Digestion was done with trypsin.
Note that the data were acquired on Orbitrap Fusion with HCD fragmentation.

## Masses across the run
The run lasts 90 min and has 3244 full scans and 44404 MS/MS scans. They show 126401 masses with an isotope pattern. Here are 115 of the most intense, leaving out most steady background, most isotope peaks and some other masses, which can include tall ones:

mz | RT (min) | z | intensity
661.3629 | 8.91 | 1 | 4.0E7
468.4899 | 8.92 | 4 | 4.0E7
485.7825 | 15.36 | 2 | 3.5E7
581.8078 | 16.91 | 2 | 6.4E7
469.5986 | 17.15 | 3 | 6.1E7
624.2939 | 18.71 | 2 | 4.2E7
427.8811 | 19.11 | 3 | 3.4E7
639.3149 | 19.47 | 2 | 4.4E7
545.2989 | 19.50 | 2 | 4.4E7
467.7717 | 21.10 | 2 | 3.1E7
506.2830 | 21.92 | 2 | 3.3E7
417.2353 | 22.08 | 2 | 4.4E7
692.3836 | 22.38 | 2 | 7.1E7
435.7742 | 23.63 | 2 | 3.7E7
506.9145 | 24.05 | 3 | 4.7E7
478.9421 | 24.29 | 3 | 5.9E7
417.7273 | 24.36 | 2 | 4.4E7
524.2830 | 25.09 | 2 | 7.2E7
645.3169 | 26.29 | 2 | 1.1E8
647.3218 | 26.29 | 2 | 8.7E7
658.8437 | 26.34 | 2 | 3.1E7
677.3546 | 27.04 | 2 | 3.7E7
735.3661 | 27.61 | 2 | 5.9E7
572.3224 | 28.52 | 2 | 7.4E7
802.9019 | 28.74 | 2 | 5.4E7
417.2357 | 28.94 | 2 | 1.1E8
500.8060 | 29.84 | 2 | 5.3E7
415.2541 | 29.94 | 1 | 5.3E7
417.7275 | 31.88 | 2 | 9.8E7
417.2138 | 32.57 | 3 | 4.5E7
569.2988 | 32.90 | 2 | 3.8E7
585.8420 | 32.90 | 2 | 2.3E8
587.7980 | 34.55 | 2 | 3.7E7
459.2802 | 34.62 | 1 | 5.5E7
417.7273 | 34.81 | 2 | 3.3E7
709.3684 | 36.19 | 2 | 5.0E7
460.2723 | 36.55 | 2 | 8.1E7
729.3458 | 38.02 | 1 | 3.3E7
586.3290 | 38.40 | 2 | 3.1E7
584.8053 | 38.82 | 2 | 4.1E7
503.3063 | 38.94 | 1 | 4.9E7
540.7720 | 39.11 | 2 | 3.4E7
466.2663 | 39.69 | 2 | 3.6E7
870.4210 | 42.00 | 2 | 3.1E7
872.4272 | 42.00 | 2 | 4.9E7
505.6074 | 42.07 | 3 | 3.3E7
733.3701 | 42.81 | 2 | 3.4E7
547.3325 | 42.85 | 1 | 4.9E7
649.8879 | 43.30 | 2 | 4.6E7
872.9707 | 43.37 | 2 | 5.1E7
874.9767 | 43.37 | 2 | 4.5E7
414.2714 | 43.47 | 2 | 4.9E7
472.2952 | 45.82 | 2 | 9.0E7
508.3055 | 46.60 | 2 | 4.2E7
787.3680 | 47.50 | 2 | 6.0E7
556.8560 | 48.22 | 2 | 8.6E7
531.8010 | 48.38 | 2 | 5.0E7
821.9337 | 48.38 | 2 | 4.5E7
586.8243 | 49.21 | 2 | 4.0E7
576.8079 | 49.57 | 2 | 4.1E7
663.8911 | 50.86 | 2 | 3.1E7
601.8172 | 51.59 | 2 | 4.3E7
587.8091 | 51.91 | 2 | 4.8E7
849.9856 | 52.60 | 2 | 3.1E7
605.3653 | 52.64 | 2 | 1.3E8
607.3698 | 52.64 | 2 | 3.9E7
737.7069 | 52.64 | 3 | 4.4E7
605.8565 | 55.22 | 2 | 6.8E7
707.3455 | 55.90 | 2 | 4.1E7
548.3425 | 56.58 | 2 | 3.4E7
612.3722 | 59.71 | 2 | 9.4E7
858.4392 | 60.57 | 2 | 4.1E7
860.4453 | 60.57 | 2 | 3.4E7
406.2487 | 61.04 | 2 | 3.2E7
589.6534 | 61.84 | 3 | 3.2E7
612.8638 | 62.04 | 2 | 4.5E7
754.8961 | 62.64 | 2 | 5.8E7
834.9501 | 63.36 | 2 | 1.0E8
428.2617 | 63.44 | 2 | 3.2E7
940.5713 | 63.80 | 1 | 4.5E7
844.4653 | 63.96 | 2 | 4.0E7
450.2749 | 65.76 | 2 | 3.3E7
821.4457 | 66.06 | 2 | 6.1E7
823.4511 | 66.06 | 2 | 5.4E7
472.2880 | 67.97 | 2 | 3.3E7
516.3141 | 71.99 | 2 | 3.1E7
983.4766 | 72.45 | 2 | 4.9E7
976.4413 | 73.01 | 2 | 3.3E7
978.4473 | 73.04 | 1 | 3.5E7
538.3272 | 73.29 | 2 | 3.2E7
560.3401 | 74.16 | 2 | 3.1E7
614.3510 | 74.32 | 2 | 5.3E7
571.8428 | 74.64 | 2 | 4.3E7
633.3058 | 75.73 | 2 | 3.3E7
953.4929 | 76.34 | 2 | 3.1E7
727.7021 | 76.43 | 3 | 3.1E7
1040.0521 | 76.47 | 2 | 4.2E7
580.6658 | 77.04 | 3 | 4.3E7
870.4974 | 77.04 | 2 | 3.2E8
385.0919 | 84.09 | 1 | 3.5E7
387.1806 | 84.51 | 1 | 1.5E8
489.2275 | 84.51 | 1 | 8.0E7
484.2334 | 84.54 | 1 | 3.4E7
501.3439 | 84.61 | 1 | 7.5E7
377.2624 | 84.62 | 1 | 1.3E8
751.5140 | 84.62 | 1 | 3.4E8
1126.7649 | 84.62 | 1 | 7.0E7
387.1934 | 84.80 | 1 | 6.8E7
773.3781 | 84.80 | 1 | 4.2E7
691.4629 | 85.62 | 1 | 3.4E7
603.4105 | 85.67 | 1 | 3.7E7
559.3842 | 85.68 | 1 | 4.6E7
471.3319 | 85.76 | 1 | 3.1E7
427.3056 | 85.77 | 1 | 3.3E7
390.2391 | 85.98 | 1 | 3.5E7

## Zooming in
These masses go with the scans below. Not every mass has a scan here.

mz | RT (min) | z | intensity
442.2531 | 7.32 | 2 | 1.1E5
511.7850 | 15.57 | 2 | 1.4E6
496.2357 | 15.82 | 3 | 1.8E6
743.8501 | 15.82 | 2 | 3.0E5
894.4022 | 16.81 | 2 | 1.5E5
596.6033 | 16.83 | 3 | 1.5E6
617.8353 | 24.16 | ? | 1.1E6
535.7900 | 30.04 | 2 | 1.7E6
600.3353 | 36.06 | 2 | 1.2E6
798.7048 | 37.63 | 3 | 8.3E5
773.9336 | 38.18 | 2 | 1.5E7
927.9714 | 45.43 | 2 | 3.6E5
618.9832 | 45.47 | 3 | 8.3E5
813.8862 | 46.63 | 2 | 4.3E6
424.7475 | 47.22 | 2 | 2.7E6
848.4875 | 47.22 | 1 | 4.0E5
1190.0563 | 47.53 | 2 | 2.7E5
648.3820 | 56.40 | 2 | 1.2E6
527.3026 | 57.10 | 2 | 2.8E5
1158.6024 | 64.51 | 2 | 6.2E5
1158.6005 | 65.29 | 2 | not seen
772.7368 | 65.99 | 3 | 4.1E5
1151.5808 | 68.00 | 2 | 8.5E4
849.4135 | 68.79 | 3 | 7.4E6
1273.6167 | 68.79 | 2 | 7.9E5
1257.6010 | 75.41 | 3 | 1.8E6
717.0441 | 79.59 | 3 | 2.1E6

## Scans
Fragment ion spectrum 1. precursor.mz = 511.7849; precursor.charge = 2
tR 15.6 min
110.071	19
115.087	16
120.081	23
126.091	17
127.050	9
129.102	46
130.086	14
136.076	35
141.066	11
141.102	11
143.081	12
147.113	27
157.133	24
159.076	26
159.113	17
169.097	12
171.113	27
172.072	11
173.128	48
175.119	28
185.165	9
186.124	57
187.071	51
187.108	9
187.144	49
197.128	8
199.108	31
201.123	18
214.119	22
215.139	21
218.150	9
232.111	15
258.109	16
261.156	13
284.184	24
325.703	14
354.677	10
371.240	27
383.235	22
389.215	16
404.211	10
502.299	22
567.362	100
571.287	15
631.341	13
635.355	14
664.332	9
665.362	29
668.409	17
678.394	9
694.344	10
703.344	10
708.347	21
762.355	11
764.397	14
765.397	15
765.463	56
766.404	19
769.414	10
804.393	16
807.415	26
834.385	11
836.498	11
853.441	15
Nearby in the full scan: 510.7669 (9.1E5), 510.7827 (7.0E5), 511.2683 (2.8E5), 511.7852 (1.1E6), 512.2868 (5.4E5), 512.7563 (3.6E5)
Interpretation: GEAPTPVPVR
Probability: 0.99
Peak assignments: 567.36 is y5 | 765.46 is y7 | 187.07 is b2 | 175.12 is y1 | 371.24 is y3 | 159.08 is a2 | 284.18 is y5++ | 383.24 is y7++ | 668.41 is y6 | 258.11 is b3 | 325.70 is y6-H2O++ | 836.50 is y8

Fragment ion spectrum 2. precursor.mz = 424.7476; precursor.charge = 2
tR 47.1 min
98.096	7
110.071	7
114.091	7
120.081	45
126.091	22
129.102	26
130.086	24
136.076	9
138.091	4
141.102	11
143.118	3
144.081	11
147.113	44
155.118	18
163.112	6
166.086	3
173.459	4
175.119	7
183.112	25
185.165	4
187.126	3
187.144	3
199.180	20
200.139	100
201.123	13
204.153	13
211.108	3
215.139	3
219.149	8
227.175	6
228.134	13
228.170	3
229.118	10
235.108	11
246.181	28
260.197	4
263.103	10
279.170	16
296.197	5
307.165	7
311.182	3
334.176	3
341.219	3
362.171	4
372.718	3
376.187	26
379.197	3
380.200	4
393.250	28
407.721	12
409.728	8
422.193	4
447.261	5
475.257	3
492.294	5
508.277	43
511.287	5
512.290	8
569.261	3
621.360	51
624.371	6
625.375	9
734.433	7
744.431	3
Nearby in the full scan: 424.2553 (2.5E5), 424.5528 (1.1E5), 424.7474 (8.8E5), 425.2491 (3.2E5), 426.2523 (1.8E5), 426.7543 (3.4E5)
Interpretation: NLIDFVK
Probability: 0.99
Peak assignments: 200.14 is a2 | 621.36 is y5 | 120.08 is imm F | 147.11 is y1 | 508.28 is y4 | 393.25 is y3 | 246.18 is y2 | 129.10 is y1-H2O | 376.19 is IDF internal | 130.09 is y1-NH3 | 199.18 is LI-CO internal | 201.12 is ID-CO internal | 228.13 is b2 | 235.11 is DF-CO internal | 263.10 is DF internal | 229.12 is ID internal | 227.18 is LI internal | 362.17 is DFV internal | 341.22 is b3 | 228.17 is y2-H2O | 475.26 is IDFV internal | 211.11 is b2-NH3 | 311.18 is y5++

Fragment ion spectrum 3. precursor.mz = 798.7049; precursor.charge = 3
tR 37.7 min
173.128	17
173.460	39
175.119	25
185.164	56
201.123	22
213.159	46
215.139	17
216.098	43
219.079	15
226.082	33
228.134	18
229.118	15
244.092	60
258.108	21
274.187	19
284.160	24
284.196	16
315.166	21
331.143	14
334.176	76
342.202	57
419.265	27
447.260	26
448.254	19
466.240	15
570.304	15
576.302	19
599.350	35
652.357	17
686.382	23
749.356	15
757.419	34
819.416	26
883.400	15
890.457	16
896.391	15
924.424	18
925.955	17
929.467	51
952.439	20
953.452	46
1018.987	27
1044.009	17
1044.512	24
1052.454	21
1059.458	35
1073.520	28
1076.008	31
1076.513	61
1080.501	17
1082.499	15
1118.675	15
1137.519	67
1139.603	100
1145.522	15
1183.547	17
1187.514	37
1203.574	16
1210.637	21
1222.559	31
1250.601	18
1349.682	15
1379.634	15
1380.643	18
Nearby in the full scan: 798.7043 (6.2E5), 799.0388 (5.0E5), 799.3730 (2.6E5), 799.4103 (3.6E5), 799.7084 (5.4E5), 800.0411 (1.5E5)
Interpretation: NENGEDM(ox)LQHAPLGDASPVEVR
Probability: 0.99
Peak assignments: 1139.60 is y11 | 1076.51 is y20++ iso1 | 244.09 is b2 | 929.47 is y9 | 216.10 is a2 | 599.35 is y5 | 757.42 is y7 | 226.08 is b2-H2O | 1076.01 is y20++ | 1018.99 is y19++ | 175.12 is y1 | 1044.51 is y20-CH4SO++ iso1 | 284.16 is SPV internal | 686.38 is y6 | 1052.45 is b20-NH3++ | 1210.64 is y12 | 274.19 is y2 | 925.96 is y17++ | 1044.01 is y20-CH4SO++ | 570.30 is y11++

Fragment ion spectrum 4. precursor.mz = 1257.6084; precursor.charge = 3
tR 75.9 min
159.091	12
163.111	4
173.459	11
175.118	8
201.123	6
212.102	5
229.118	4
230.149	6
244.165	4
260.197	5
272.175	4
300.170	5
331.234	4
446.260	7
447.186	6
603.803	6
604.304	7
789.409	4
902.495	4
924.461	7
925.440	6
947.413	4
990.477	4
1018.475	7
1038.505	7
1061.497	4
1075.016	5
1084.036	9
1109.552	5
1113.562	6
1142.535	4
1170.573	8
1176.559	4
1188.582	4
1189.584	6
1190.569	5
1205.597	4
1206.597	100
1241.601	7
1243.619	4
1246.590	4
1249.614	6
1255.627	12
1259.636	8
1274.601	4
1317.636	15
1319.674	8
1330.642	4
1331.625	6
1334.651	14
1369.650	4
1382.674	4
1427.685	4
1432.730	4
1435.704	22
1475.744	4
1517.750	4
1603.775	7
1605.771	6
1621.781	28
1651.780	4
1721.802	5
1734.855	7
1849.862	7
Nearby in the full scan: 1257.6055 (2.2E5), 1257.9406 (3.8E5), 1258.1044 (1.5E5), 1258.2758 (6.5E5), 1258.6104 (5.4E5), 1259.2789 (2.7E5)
Interpretation: LTKPYADITSDEMNAAGAWIWTQPANSDYIDAIK as its M+1 isotope
Probability: 0.90
Peak assignments: 1206.60 is y11 | 1621.78 is y14 | 1435.70 is y13 | 1334.65 is b12 | 159.09 is imm W | 1038.51 is y9 | 1734.86 is y15 | 1849.86 is b18 | 604.30 is y11++ iso1 | 1603.78 is y14-H2O | 1018.48 is b19++ | 446.26 is y4 | 924.46 is y8 | 1331.63 is y24-H2O++ | 230.15 is TK internal | 447.19 is PYAD internal | 603.80 is y11++ | 925.44 is b18++ | 201.12 is DI-CO internal | 1189.58 is b11-NH3 iso1 | 300.17 is WI internal | 1721.80 is b16 | 260.20 is y2 | 1075.02 is b20++ | 1109.55 is y10 | 272.18 is WI-CO internal | 1274.60 is y23-NH3++ | 789.41 is b7 | 331.23 is y3 | 229.12 is DI internal | 1205.60 is b11 | 1188.58 is b11-NH3 | 902.50 is b8

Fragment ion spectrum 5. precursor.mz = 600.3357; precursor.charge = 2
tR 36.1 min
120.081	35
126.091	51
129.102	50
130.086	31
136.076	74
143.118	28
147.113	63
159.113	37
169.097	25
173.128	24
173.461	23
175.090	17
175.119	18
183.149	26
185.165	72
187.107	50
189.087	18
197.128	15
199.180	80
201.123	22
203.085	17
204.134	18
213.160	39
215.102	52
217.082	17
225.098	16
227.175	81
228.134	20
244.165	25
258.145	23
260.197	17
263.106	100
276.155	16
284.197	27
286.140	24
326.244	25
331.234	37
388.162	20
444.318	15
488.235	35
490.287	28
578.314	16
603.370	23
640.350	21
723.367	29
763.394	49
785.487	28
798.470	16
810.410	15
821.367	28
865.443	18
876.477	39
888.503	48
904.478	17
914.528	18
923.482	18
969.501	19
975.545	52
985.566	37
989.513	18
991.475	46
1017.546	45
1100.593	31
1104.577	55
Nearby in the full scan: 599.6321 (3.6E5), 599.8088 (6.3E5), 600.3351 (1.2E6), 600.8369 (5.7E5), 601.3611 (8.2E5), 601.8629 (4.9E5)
Interpretation: VDAENNLIAIK
Probability: 0.99
Peak assignments: 147.11 is y1 | 215.10 is b2 | 129.10 is y1-H2O | 187.11 is a2 | 985.57 is y9 | 331.23 is y3 | 1100.59 is y10 | 130.09 is y1-NH3 | 785.49 is y7 | 286.14 is b3 | 258.15 is a3 | 914.53 is y8 | 260.20 is y2 | 444.32 is y4

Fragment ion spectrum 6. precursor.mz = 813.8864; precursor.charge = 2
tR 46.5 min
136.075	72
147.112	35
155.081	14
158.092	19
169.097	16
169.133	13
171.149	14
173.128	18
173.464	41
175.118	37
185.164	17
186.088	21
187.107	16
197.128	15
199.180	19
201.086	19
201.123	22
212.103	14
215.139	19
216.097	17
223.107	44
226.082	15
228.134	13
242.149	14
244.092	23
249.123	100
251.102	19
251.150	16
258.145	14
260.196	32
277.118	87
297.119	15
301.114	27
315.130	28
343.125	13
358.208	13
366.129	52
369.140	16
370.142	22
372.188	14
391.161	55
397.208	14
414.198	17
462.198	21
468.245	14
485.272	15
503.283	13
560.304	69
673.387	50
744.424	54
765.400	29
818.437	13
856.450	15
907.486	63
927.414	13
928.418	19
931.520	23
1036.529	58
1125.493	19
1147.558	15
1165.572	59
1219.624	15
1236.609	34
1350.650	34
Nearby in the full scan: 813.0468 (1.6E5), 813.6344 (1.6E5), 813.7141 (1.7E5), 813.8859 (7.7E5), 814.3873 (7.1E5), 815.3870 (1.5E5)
Interpretation: no peptide assigned

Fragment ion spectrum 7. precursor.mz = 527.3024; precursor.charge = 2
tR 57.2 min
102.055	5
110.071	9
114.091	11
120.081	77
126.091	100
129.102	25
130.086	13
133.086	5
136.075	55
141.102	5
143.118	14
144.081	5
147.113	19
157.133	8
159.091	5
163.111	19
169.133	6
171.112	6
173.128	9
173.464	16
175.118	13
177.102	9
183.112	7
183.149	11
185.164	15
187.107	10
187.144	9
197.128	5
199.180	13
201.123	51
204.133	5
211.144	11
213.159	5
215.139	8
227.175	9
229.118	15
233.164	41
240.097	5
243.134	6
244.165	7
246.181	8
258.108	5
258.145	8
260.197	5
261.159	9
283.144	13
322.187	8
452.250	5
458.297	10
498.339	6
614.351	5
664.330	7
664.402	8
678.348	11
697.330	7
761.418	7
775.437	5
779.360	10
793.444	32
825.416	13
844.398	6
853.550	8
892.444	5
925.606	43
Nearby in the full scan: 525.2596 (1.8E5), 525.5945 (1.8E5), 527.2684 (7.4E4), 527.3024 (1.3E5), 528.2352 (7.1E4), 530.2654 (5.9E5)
Interpretation: FIEVLTGFK
Probability: 0.98
Peak assignments: 120.08 is imm F | 233.16 is a2 | 793.44 is y7 | 129.10 is y1-H2O | 147.11 is y1 | 130.09 is y1-NH3 | 261.16 is b2 | 664.40 is y6 | 775.44 is y7-H2O | 452.25 is y4 | 102.06 is imm E

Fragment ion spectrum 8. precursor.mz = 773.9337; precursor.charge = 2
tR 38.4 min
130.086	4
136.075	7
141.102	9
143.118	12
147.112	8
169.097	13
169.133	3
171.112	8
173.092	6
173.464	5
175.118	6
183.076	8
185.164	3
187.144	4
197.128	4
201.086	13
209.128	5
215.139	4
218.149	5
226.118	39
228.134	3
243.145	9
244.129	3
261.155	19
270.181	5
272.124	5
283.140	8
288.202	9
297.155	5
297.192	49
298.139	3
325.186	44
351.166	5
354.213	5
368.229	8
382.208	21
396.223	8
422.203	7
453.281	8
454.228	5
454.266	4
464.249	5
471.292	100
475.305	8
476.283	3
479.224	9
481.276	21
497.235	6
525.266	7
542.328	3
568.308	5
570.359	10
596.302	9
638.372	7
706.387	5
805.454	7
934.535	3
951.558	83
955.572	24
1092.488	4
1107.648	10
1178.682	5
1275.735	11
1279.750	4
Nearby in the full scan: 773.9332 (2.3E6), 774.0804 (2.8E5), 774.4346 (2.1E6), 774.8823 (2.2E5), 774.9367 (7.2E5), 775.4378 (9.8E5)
Interpretation: EAAPAGVPANVVPINK
Probability: 0.99
Peak assignments: 471.29 is y4 | 951.56 is y9 | 325.19 is PIN internal | 226.12 is PAG internal | 382.21 is VPAN internal | 481.28 is PANVV internal | 261.16 is y2 | 201.09 is b2 | 169.10 is AP internal | 1275.74 is y13 | 570.36 is y5 | 1107.65 is y11 | 596.30 is b7 | 141.10 is AP-CO internal | 479.22 is b6-H2O | 243.15 is y2-H2O | 147.11 is y1 | 453.28 is y4-H2O | 283.14 is PAN internal | 183.08 is b2-H2O | 422.20 is b5-H2O | 638.37 is y13++ | 173.09 is a2 | 497.24 is b6 | 272.12 is b3 | 297.16 is APAG internal | 568.31 is a7 | 351.17 is b4-H2O | 1178.68 is y12 | 454.27 is y4-NH3 | 197.13 is VP internal | 130.09 is y1-NH3 | 934.54 is y9-NH3 | 476.28 is y9++ | 244.13 is a3 | 228.13 is IN internal | 169.13 is VP-CO internal

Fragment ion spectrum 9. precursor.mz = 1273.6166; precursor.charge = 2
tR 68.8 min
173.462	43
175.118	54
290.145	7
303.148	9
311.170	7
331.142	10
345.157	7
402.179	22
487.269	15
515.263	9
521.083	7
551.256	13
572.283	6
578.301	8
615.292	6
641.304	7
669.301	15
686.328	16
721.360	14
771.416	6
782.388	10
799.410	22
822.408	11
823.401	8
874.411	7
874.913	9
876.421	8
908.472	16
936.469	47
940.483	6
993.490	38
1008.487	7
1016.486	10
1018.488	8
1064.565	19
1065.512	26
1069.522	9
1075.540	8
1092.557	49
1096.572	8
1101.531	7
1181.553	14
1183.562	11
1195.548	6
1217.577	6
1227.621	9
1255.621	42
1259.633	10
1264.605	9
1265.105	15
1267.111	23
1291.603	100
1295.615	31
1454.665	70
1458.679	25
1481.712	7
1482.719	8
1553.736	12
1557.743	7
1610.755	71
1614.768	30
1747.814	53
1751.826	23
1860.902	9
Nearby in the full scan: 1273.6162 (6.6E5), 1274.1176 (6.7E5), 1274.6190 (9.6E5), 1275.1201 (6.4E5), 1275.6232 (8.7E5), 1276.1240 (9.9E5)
Interpretation: LAC(cam)GIGNIHGVYPEGWTGLNFDR
Probability: 0.99
Peak assignments: 1291.60 is y11 | 1610.76 is y14 | 1454.67 is y12 | 175.12 is y1 | 1747.81 is y15 | 1092.56 is b11 | 936.47 is b9 | 1255.62 is b12 | 993.49 is b10 | 1065.51 is y9 | 799.41 is b8 | 402.18 is b4 | 1064.57 is a11 | 686.33 is b7 | 908.47 is a9 | 1265.11 is p-NH3++ | 669.30 is b7-NH3 | 487.27 is a5 | 1181.55 is y21++ | 721.36 is y6 | 551.26 is y4 | 1553.74 is y13 | 822.41 is y7 | 1016.49 is y18++ | 331.14 is C(cam)GI internal | 782.39 is b8-NH3 | 1227.62 is a12 | 515.26 is b5 | 874.91 is y15++ iso1 | 1860.90 is y16 | 1264.61 is p-H2O++ | 1075.54 is b11-NH3 | 1482.72 is b14 iso1 | 1481.71 is b14 | 874.41 is y15++ | 1101.53 is y20++ | 345.16 is b3 | 1008.49 is y8 | 290.15 is y2 | 572.28 is b6 | 771.42 is a8

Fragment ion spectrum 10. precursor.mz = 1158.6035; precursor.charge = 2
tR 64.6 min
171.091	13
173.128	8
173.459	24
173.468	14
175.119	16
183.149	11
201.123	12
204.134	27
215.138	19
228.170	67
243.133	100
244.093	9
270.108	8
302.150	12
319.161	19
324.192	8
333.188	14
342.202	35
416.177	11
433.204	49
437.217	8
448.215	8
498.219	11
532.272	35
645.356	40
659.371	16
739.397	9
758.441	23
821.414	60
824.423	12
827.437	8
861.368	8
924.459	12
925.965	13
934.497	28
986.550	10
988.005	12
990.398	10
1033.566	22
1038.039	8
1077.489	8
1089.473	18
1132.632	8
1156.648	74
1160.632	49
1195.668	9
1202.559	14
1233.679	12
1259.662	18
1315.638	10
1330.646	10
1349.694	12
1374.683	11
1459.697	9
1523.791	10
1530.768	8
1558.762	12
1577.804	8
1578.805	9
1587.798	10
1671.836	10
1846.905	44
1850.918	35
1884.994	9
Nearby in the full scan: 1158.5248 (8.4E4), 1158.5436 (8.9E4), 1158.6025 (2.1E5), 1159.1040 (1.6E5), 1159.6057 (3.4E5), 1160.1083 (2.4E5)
Interpretation: LEVKPGDEVTFDEVILVNDGK
Probability: 0.99
Peak assignments: 243.13 is b2 | 228.17 is VK internal | 433.20 is y4 | 1846.91 is y17 | 645.36 is y6 | 532.27 is y5 | 342.20 is b3 | 204.13 is y2 | 758.44 is y7 | 215.14 is a2 | 319.16 is y3 | 1349.69 is y12 | 201.12 is VT internal | 988.01 is y18++ | 1558.76 is b14 | 416.18 is y4-NH3 | 498.22 is PGDEV internal | 1330.65 is b12 | 1671.84 is b15 | 986.55 is y9 | 1459.70 is b13 | 1578.81 is y14 iso1 | 739.40 is b7 | 173.13 is VT-CO internal | 324.19 is b3-H2O | 1530.77 is a14 | 270.11 is PGD internal | 1577.80 is y14

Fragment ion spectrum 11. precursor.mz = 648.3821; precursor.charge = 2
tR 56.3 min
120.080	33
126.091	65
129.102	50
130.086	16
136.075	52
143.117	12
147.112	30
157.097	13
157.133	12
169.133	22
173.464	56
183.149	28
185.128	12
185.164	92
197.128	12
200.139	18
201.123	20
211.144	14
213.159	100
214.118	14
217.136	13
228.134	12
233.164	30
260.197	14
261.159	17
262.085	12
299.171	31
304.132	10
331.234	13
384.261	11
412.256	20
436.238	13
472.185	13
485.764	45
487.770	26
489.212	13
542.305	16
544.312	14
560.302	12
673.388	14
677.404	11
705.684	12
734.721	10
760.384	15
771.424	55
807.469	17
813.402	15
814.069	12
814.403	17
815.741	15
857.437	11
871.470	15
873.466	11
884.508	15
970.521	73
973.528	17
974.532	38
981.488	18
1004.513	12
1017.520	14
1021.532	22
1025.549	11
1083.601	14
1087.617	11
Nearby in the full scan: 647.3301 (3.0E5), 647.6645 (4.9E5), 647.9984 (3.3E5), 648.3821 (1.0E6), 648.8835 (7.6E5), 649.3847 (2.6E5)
Interpretation: LVLPIDNVVADK
Probability: 0.90
Peak assignments: 213.16 is b2 | 185.16 is a2 | 970.52 is y9 | 129.10 is y1-H2O | 485.76 is y9++ | 147.11 is y1 | 130.09 is y1-NH3 | 542.31 is y10++ | 760.38 is y7 | 1083.60 is y10 | 873.47 is y8

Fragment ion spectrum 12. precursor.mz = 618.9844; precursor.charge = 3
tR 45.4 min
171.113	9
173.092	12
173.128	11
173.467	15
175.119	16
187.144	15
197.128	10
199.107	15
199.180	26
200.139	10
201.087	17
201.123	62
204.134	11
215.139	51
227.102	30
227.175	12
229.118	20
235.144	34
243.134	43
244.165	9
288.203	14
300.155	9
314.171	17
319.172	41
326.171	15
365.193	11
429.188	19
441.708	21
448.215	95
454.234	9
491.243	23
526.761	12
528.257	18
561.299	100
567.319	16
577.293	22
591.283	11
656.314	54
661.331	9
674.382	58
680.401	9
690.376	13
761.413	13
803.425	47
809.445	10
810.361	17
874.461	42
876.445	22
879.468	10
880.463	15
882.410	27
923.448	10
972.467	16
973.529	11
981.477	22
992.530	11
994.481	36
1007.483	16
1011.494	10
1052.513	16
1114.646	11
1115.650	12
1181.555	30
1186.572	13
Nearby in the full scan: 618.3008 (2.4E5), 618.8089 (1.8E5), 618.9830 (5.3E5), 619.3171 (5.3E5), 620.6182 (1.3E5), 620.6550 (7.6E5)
Interpretation: YQHVQPEVAELIESGR
Probability: 0.99
Peak assignments: 561.30 is y5 | 448.22 is y4 | 201.12 is EV-CO internal | 674.38 is y6 | 656.31 is b5 | 215.14 is EL-CO internal | 803.43 is y7 | 243.13 is EL internal | 874.46 is y8 | 319.17 is y3 | 1181.56 is b10 | 227.10 is PE internal | 882.41 is b7 | 199.18 is LI-CO internal | 491.24 is b8++ | 981.48 is b8 | 441.71 is b7++ | 229.12 is EV internal | 429.19 is b3 | 528.26 is b4 | 314.17 is AEL internal | 201.09 is AE internal | 175.12 is y1 | 1052.51 is b9 | 199.11 is PE-CO internal | 326.17 is PEV internal | 227.18 is LI internal | 526.76 is b9++ | 173.09 is AE-CO internal | 973.53 is y9 | 365.19 is QHV internal | 591.28 is b10++ | 171.11 is VA internal | 300.16 is EVA internal

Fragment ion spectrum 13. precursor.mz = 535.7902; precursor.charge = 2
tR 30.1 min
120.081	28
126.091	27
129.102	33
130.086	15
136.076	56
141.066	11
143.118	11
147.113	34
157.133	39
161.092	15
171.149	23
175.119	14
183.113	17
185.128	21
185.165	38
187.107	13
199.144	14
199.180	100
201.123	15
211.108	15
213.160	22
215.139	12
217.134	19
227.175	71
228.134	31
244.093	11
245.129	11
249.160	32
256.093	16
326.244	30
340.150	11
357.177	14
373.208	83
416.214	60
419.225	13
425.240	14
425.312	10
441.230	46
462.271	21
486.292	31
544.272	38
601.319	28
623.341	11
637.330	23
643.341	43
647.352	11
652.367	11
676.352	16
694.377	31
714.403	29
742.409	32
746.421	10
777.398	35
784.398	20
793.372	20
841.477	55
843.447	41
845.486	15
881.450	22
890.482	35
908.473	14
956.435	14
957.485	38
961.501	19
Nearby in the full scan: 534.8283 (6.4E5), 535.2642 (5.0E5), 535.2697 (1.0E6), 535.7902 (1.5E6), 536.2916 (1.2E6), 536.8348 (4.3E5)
Interpretation: INELDLPEK
Probability: 0.99
Peak assignments: 373.21 is y3 | 843.45 is y7 | 957.49 is y8 | 147.11 is y1 | 129.10 is y1-H2O | 228.13 is b2 | 486.29 is y4 | 714.40 is y6 | 601.32 is y5 | 130.09 is y1-NH3 | 211.11 is b2-NH3 | 357.18 is b3 | 340.15 is b3-NH3
Looks chimeric with: IIVVVGAPGDK, 2+, precursor 534.33. Ions: 227.18 is b2 | 326.24 is b3 | 416.21 is y4 | 425.31 is b4 | 544.27 is y6 | 643.34 is y7 | 742.41 is y8 | 841.48 is y9

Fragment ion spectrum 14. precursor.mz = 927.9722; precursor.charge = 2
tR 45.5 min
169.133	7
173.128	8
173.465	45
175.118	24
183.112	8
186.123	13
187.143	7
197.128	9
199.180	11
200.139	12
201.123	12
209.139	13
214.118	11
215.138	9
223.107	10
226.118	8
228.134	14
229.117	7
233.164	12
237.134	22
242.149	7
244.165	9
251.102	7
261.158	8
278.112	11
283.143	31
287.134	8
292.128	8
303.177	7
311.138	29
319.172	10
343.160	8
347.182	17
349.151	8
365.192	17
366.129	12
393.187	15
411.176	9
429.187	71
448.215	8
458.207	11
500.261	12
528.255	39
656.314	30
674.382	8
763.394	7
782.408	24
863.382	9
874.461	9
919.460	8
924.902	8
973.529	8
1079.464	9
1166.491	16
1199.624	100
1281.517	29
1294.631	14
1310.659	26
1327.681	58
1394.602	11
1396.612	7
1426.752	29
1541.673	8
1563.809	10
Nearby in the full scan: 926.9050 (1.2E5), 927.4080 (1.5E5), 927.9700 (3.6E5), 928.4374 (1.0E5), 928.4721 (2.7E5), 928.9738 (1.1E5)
Same neutral mass as scan 12, in a different charge state and at about the same time. The peaks in common include that scan's b4, b5, y1, y3, y4, y6, y8 and y9.
Interpretation: YQHVQPEVAELIESGR
Probability: 0.99
Peak assignments: 1199.62 is y11 | 429.19 is b3 | 1327.68 is y12 | 528.26 is b4 | 656.31 is b5 | 1426.75 is y13 | 1310.66 is y12-NH3 | 782.41 is y14++ | 175.12 is y1 | 237.13 is HV internal | 365.19 is QHV internal | 228.13 is VQ internal | 1294.63 is b11 | 209.14 is HV-CO internal | 201.12 is EV-CO internal | 200.14 is VQ-CO internal | 500.26 is a4 | 319.17 is y3 | 1563.81 is y14 | 874.46 is y8 | 411.18 is b3-H2O | 973.53 is y9 | 919.46 is p-NH3++ | 226.12 is QP internal | 674.38 is y6 | 292.13 is b2 | 448.22 is y4 | 229.12 is EV internal

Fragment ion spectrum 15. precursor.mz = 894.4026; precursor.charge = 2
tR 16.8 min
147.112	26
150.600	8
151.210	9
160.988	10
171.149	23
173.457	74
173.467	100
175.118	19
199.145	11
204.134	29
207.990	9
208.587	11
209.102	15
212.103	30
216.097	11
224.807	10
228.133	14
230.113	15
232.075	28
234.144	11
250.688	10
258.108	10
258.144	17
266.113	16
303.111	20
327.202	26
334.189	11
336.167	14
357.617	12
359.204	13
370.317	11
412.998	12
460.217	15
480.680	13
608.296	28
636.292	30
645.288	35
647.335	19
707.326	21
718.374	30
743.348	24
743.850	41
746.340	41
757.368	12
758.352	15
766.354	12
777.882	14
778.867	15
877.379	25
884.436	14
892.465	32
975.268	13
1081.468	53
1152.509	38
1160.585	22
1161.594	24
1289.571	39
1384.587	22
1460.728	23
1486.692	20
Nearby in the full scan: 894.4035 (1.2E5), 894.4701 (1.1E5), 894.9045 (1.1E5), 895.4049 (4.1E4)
Interpretation: AC(cam)APVHAGFMGGGGNQEK
Probability: 0.99
Peak assignments: 1081.47 is y11 | 746.34 is y8 | 743.85 is y15++ iso1 | 1289.57 is y13 | 1152.51 is y12 | 645.29 is y13++ | 636.29 is b6 | 232.08 is b2 | 608.30 is a6 | 147.11 is y1 | 877.38 is y9 | 743.35 is y15++ | 1384.59 is b15 | 707.33 is b7 | 303.11 is b3 | 258.14 is y2-H2O | 778.87 is y16++ | 334.19 is PVH internal

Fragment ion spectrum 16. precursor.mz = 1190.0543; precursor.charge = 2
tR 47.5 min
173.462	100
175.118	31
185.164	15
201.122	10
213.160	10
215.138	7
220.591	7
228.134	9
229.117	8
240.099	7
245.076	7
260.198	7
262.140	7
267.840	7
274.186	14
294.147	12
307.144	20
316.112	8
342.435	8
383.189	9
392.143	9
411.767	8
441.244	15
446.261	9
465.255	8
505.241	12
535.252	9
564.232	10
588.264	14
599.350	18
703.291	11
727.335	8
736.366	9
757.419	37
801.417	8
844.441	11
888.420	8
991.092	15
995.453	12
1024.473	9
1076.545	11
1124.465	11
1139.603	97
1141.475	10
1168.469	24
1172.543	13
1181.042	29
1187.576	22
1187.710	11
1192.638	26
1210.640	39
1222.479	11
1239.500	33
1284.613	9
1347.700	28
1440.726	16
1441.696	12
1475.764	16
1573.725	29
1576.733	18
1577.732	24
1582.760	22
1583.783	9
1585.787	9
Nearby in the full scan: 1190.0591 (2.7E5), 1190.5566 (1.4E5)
Interpretation: NENGEDMLQHAPLGDASPVEVR as its M+1 isotope
Probability: 0.90
Peak assignments: 1139.60 is y11 | 1210.64 is y12 | 757.42 is y7 | 1239.50 is b11 | 175.12 is y1 | 1181.04 is p-NH3++ | 1347.70 is y13 | 1192.64 is y12-H2O | 1168.47 is b10 | 599.35 is y5 | 1475.76 is y14 | 274.19 is y2 | 1222.48 is b11-NH3 | 383.19 is PLGD internal

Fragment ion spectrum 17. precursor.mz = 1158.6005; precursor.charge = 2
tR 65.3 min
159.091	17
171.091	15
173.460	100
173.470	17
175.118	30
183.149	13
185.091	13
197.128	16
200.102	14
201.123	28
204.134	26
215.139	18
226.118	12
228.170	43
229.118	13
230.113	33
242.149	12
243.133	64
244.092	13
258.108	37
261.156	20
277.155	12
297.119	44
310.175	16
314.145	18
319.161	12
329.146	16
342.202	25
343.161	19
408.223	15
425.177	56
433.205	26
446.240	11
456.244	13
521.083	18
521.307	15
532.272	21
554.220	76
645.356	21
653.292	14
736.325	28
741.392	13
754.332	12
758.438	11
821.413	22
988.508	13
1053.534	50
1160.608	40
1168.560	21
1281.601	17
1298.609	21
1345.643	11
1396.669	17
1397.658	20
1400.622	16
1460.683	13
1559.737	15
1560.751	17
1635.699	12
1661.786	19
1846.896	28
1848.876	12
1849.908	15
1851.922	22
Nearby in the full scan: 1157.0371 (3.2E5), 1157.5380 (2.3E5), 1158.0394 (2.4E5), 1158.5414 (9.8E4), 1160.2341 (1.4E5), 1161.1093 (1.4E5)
The same precursor as scan 10. Shared peaks include that scan's b3, y2, y3, y4, y5, y6, y7 and y17.
Interpretation: LEVKPGDEVTFDEVILVNDGK
Probability: 0.90
Peak assignments: 243.13 is b2 | 1846.90 is y17 | 433.21 is y4 | 204.13 is y2 | 342.20 is b3 | 645.36 is y6 | 532.27 is y5 | 215.14 is a2 | 319.16 is y3 | 758.44 is y7

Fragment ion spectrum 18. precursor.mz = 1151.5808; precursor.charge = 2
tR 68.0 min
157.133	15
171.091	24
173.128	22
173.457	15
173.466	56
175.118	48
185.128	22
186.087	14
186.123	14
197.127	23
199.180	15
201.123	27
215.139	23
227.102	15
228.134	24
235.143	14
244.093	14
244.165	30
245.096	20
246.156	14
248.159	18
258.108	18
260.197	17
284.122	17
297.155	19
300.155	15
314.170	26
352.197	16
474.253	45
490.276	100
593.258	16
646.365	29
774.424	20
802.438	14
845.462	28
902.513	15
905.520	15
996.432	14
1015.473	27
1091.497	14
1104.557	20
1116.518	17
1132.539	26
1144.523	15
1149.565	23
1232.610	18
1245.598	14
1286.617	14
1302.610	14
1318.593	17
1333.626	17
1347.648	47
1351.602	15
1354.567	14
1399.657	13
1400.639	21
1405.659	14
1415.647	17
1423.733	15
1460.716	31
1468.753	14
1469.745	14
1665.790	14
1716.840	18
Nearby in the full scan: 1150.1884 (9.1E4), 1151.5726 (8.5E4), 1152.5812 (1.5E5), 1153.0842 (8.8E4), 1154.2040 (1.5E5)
Interpretation: LAEVSNN(deam)IIDQC(cam)VAQGVPFAR
Probability: 0.50
Close rivals: LAEVSN(deam)NIIDQC(cam)VAQGVPFAR [0.45]
The doubt is over which residue is modified.
Peak assignments under the best match: 490.28 is y4 | 175.12 is y1 | 1347.65 is y12 | 1460.72 is y13 | 646.37 is y6 | 845.46 is y8 | 314.17 is b3 | 185.13 is b2 | 774.42 is y7 | 1104.56 is y10 | 1232.61 is y11 | 157.13 is a2 | 300.16 is AEV internal | 246.16 is y2

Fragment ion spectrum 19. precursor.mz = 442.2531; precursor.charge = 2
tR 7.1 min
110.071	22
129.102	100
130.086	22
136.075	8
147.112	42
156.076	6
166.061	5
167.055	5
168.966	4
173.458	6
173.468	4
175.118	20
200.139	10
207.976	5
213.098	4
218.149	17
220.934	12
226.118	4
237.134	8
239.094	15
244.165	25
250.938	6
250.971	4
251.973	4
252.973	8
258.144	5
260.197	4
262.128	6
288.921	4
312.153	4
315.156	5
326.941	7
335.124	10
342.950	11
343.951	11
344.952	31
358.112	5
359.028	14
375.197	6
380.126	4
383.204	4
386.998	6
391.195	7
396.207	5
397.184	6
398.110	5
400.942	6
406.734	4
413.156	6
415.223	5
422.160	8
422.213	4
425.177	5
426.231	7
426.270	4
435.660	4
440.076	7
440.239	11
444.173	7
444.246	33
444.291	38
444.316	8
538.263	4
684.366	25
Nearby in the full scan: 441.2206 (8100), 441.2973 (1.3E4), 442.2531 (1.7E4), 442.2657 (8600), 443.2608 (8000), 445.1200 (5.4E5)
Interpretation: unknown

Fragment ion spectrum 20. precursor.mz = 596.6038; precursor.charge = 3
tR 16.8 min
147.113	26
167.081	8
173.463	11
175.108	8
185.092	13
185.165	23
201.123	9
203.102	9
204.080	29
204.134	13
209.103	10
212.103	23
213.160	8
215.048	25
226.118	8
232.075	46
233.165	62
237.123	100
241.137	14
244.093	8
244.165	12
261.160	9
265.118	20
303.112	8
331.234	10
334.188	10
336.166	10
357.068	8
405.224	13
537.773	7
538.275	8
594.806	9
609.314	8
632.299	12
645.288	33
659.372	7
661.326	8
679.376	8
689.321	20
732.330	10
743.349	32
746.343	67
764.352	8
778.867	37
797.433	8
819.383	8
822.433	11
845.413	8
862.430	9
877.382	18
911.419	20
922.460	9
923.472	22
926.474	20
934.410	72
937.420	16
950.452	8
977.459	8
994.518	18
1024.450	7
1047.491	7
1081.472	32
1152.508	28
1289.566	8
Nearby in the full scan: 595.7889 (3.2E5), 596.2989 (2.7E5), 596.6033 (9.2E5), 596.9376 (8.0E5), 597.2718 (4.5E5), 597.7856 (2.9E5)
Same neutral mass as scan 15, in a different charge state and at about the same time. Recurring here: scan 15's y8, y9, y11, y12, y13, y13++, y15++ and y16++.
Interpretation: AC(cam)APVHAGFMGGGGNQEK
Probability: 0.99
Peak assignments: 746.34 is y8 | 232.08 is b2 | 778.87 is y16++ | 645.29 is y13++ | 1081.47 is y11 | 743.35 is y15++ | 204.08 is a2 | 1152.51 is y12 | 147.11 is y1 | 689.32 is y7 | 911.42 is b9 | 877.38 is y9 | 405.22 is APVH internal | 632.30 is y6 | 334.19 is PVH internal | 303.11 is b3 | 764.35 is b8 | 1289.57 is y13 | 609.31 is PVHAGF internal | 1024.45 is y10

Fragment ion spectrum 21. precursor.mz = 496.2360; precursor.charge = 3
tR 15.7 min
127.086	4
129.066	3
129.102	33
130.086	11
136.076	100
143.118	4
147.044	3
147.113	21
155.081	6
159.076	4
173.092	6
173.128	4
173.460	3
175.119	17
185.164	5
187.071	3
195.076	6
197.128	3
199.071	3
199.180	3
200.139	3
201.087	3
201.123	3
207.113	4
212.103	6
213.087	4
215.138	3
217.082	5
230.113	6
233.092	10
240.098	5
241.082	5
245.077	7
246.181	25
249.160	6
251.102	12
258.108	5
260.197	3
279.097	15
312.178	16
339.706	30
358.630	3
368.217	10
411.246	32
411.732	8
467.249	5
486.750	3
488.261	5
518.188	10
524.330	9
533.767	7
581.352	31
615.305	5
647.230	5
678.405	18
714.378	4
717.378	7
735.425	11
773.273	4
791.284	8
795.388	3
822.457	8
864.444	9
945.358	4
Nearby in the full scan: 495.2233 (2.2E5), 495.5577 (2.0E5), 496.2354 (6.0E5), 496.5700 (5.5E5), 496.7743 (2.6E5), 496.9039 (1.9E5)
Interpretation: QEYDEGGPSIVHR
Probability: 0.99
Peak assignments: 136.08 is imm Y | 411.25 is y3 | 175.12 is y1 | 312.18 is y2 | 518.19 is b4-H2O | 524.33 is y4 | 822.46 is y8 | 411.73 is y8++ | 533.77 is y10++ | 212.10 is GGP internal | 230.11 is a2 | 241.08 is b2-NH3 | 240.10 is b2-H2O | 467.25 is y9-H2O++ | 615.31 is y11++ | 258.11 is b2 | 647.23 is b5-H2O | 945.36 is b9-H2O

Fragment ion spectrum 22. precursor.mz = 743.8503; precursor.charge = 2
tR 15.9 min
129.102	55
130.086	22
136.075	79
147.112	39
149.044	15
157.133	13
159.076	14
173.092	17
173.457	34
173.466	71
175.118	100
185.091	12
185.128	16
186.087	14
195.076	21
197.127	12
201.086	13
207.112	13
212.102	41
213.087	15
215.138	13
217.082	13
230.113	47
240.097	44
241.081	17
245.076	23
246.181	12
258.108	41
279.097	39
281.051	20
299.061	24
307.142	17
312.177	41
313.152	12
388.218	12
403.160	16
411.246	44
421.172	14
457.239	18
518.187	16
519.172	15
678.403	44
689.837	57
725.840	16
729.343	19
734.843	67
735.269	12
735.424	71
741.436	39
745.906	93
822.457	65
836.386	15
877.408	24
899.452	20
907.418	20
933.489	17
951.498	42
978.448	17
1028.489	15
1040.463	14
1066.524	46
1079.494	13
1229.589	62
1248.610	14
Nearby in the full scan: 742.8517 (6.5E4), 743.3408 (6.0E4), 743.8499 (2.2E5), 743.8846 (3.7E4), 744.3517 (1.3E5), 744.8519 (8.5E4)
The same neutral mass as scan 21, in a different charge state and at about the same time. The peaks in common include that scan's b2, y1, y2, y3 and y8.
Interpretation: QEYDEGGPSIVHR
Probability: 0.99
Peak assignments: 175.12 is y1 | 136.08 is imm Y | 734.84 is p-H2O++ | 822.46 is y8 | 1229.59 is y11 | 230.11 is a2 | 1066.52 is y10 | 240.10 is b2-H2O | 411.25 is y3 | 951.50 is y9 | 312.18 is y2 | 258.11 is b2 | 212.10 is GGP internal | 279.10 is YD internal | 245.08 is DE internal | 241.08 is b2-NH3 | 933.49 is y9-H2O | 403.16 is b3-H2O | 518.19 is b4-H2O | 519.17 is b4-NH3 | 421.17 is b3 | 217.08 is DE-CO internal | 185.09 is PS internal

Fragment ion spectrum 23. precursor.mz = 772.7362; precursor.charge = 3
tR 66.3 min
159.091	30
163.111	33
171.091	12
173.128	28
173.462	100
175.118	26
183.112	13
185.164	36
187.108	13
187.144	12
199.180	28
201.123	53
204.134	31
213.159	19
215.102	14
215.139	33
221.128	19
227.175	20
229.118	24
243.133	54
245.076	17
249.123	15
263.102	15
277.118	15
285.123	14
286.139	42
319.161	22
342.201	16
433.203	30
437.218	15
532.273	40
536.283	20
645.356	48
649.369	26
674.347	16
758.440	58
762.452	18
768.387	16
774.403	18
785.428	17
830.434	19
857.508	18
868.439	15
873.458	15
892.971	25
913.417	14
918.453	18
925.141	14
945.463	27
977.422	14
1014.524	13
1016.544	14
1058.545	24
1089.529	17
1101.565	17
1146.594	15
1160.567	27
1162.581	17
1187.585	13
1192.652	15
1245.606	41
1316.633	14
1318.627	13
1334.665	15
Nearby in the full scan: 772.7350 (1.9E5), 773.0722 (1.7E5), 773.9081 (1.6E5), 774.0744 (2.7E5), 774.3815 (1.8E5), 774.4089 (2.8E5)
The same neutral mass as scan 17, at another charge. The peaks in common include that scan's b2, b3, y2, y3, y4, y5, y6 and y7.
Interpretation: LEVKPGDEVTFDEVILVNDGK
Probability: 0.99
Peak assignments: 758.44 is y7 | 243.13 is b2 | 645.36 is y6 | 532.27 is y5 | 215.14 is a2 | 204.13 is y2 | 433.20 is y4 | 892.97 is b16++ | 319.16 is y3 | 857.51 is y8 | 342.20 is b3 | 868.44 is b8 | 187.11 is y2-NH3

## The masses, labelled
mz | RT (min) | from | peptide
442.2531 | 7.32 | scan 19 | unknown
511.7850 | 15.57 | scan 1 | GEAPTPVPVR
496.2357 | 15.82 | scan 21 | QEYDEGGPSIVHR
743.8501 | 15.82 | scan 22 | QEYDEGGPSIVHR
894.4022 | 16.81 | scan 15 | AC(cam)APVHAGFMGGGGNQEK
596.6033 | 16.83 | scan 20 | AC(cam)APVHAGFMGGGGNQEK
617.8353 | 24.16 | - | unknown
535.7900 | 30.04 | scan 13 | INELDLPEK
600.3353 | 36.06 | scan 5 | VDAENNLIAIK
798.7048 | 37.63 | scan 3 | NENGEDM(ox)LQHAPLGDASPVEVR
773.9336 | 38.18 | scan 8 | EAAPAGVPANVVPINK
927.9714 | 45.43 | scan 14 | YQHVQPEVAELIESGR
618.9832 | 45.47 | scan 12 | YQHVQPEVAELIESGR
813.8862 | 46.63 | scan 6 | unknown
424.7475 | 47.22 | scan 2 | NLIDFVK
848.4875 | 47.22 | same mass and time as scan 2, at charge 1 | NLIDFVK
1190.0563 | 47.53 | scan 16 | NENGEDMLQHAPLGDASPVEVR as its M+1 isotope
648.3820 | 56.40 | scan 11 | LVLPIDNVVADK
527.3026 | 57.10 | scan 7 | FIEVLTGFK
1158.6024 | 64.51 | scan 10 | LEVKPGDEVTFDEVILVNDGK
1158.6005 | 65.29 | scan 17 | LEVKPGDEVTFDEVILVNDGK
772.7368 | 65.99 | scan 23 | LEVKPGDEVTFDEVILVNDGK
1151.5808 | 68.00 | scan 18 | LAEVSNN(deam)IIDQC(cam)VAQGVPFAR (site uncertain)
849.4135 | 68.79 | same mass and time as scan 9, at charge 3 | LAC(cam)GIGNIHGVYPEGWTGLNFDR
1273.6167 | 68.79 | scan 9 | LAC(cam)GIGNIHGVYPEGWTGLNFDR
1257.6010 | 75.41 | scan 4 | LTKPYADITSDEMNAAGAWIWTQPANSDYIDAIK as its M+1 isotope
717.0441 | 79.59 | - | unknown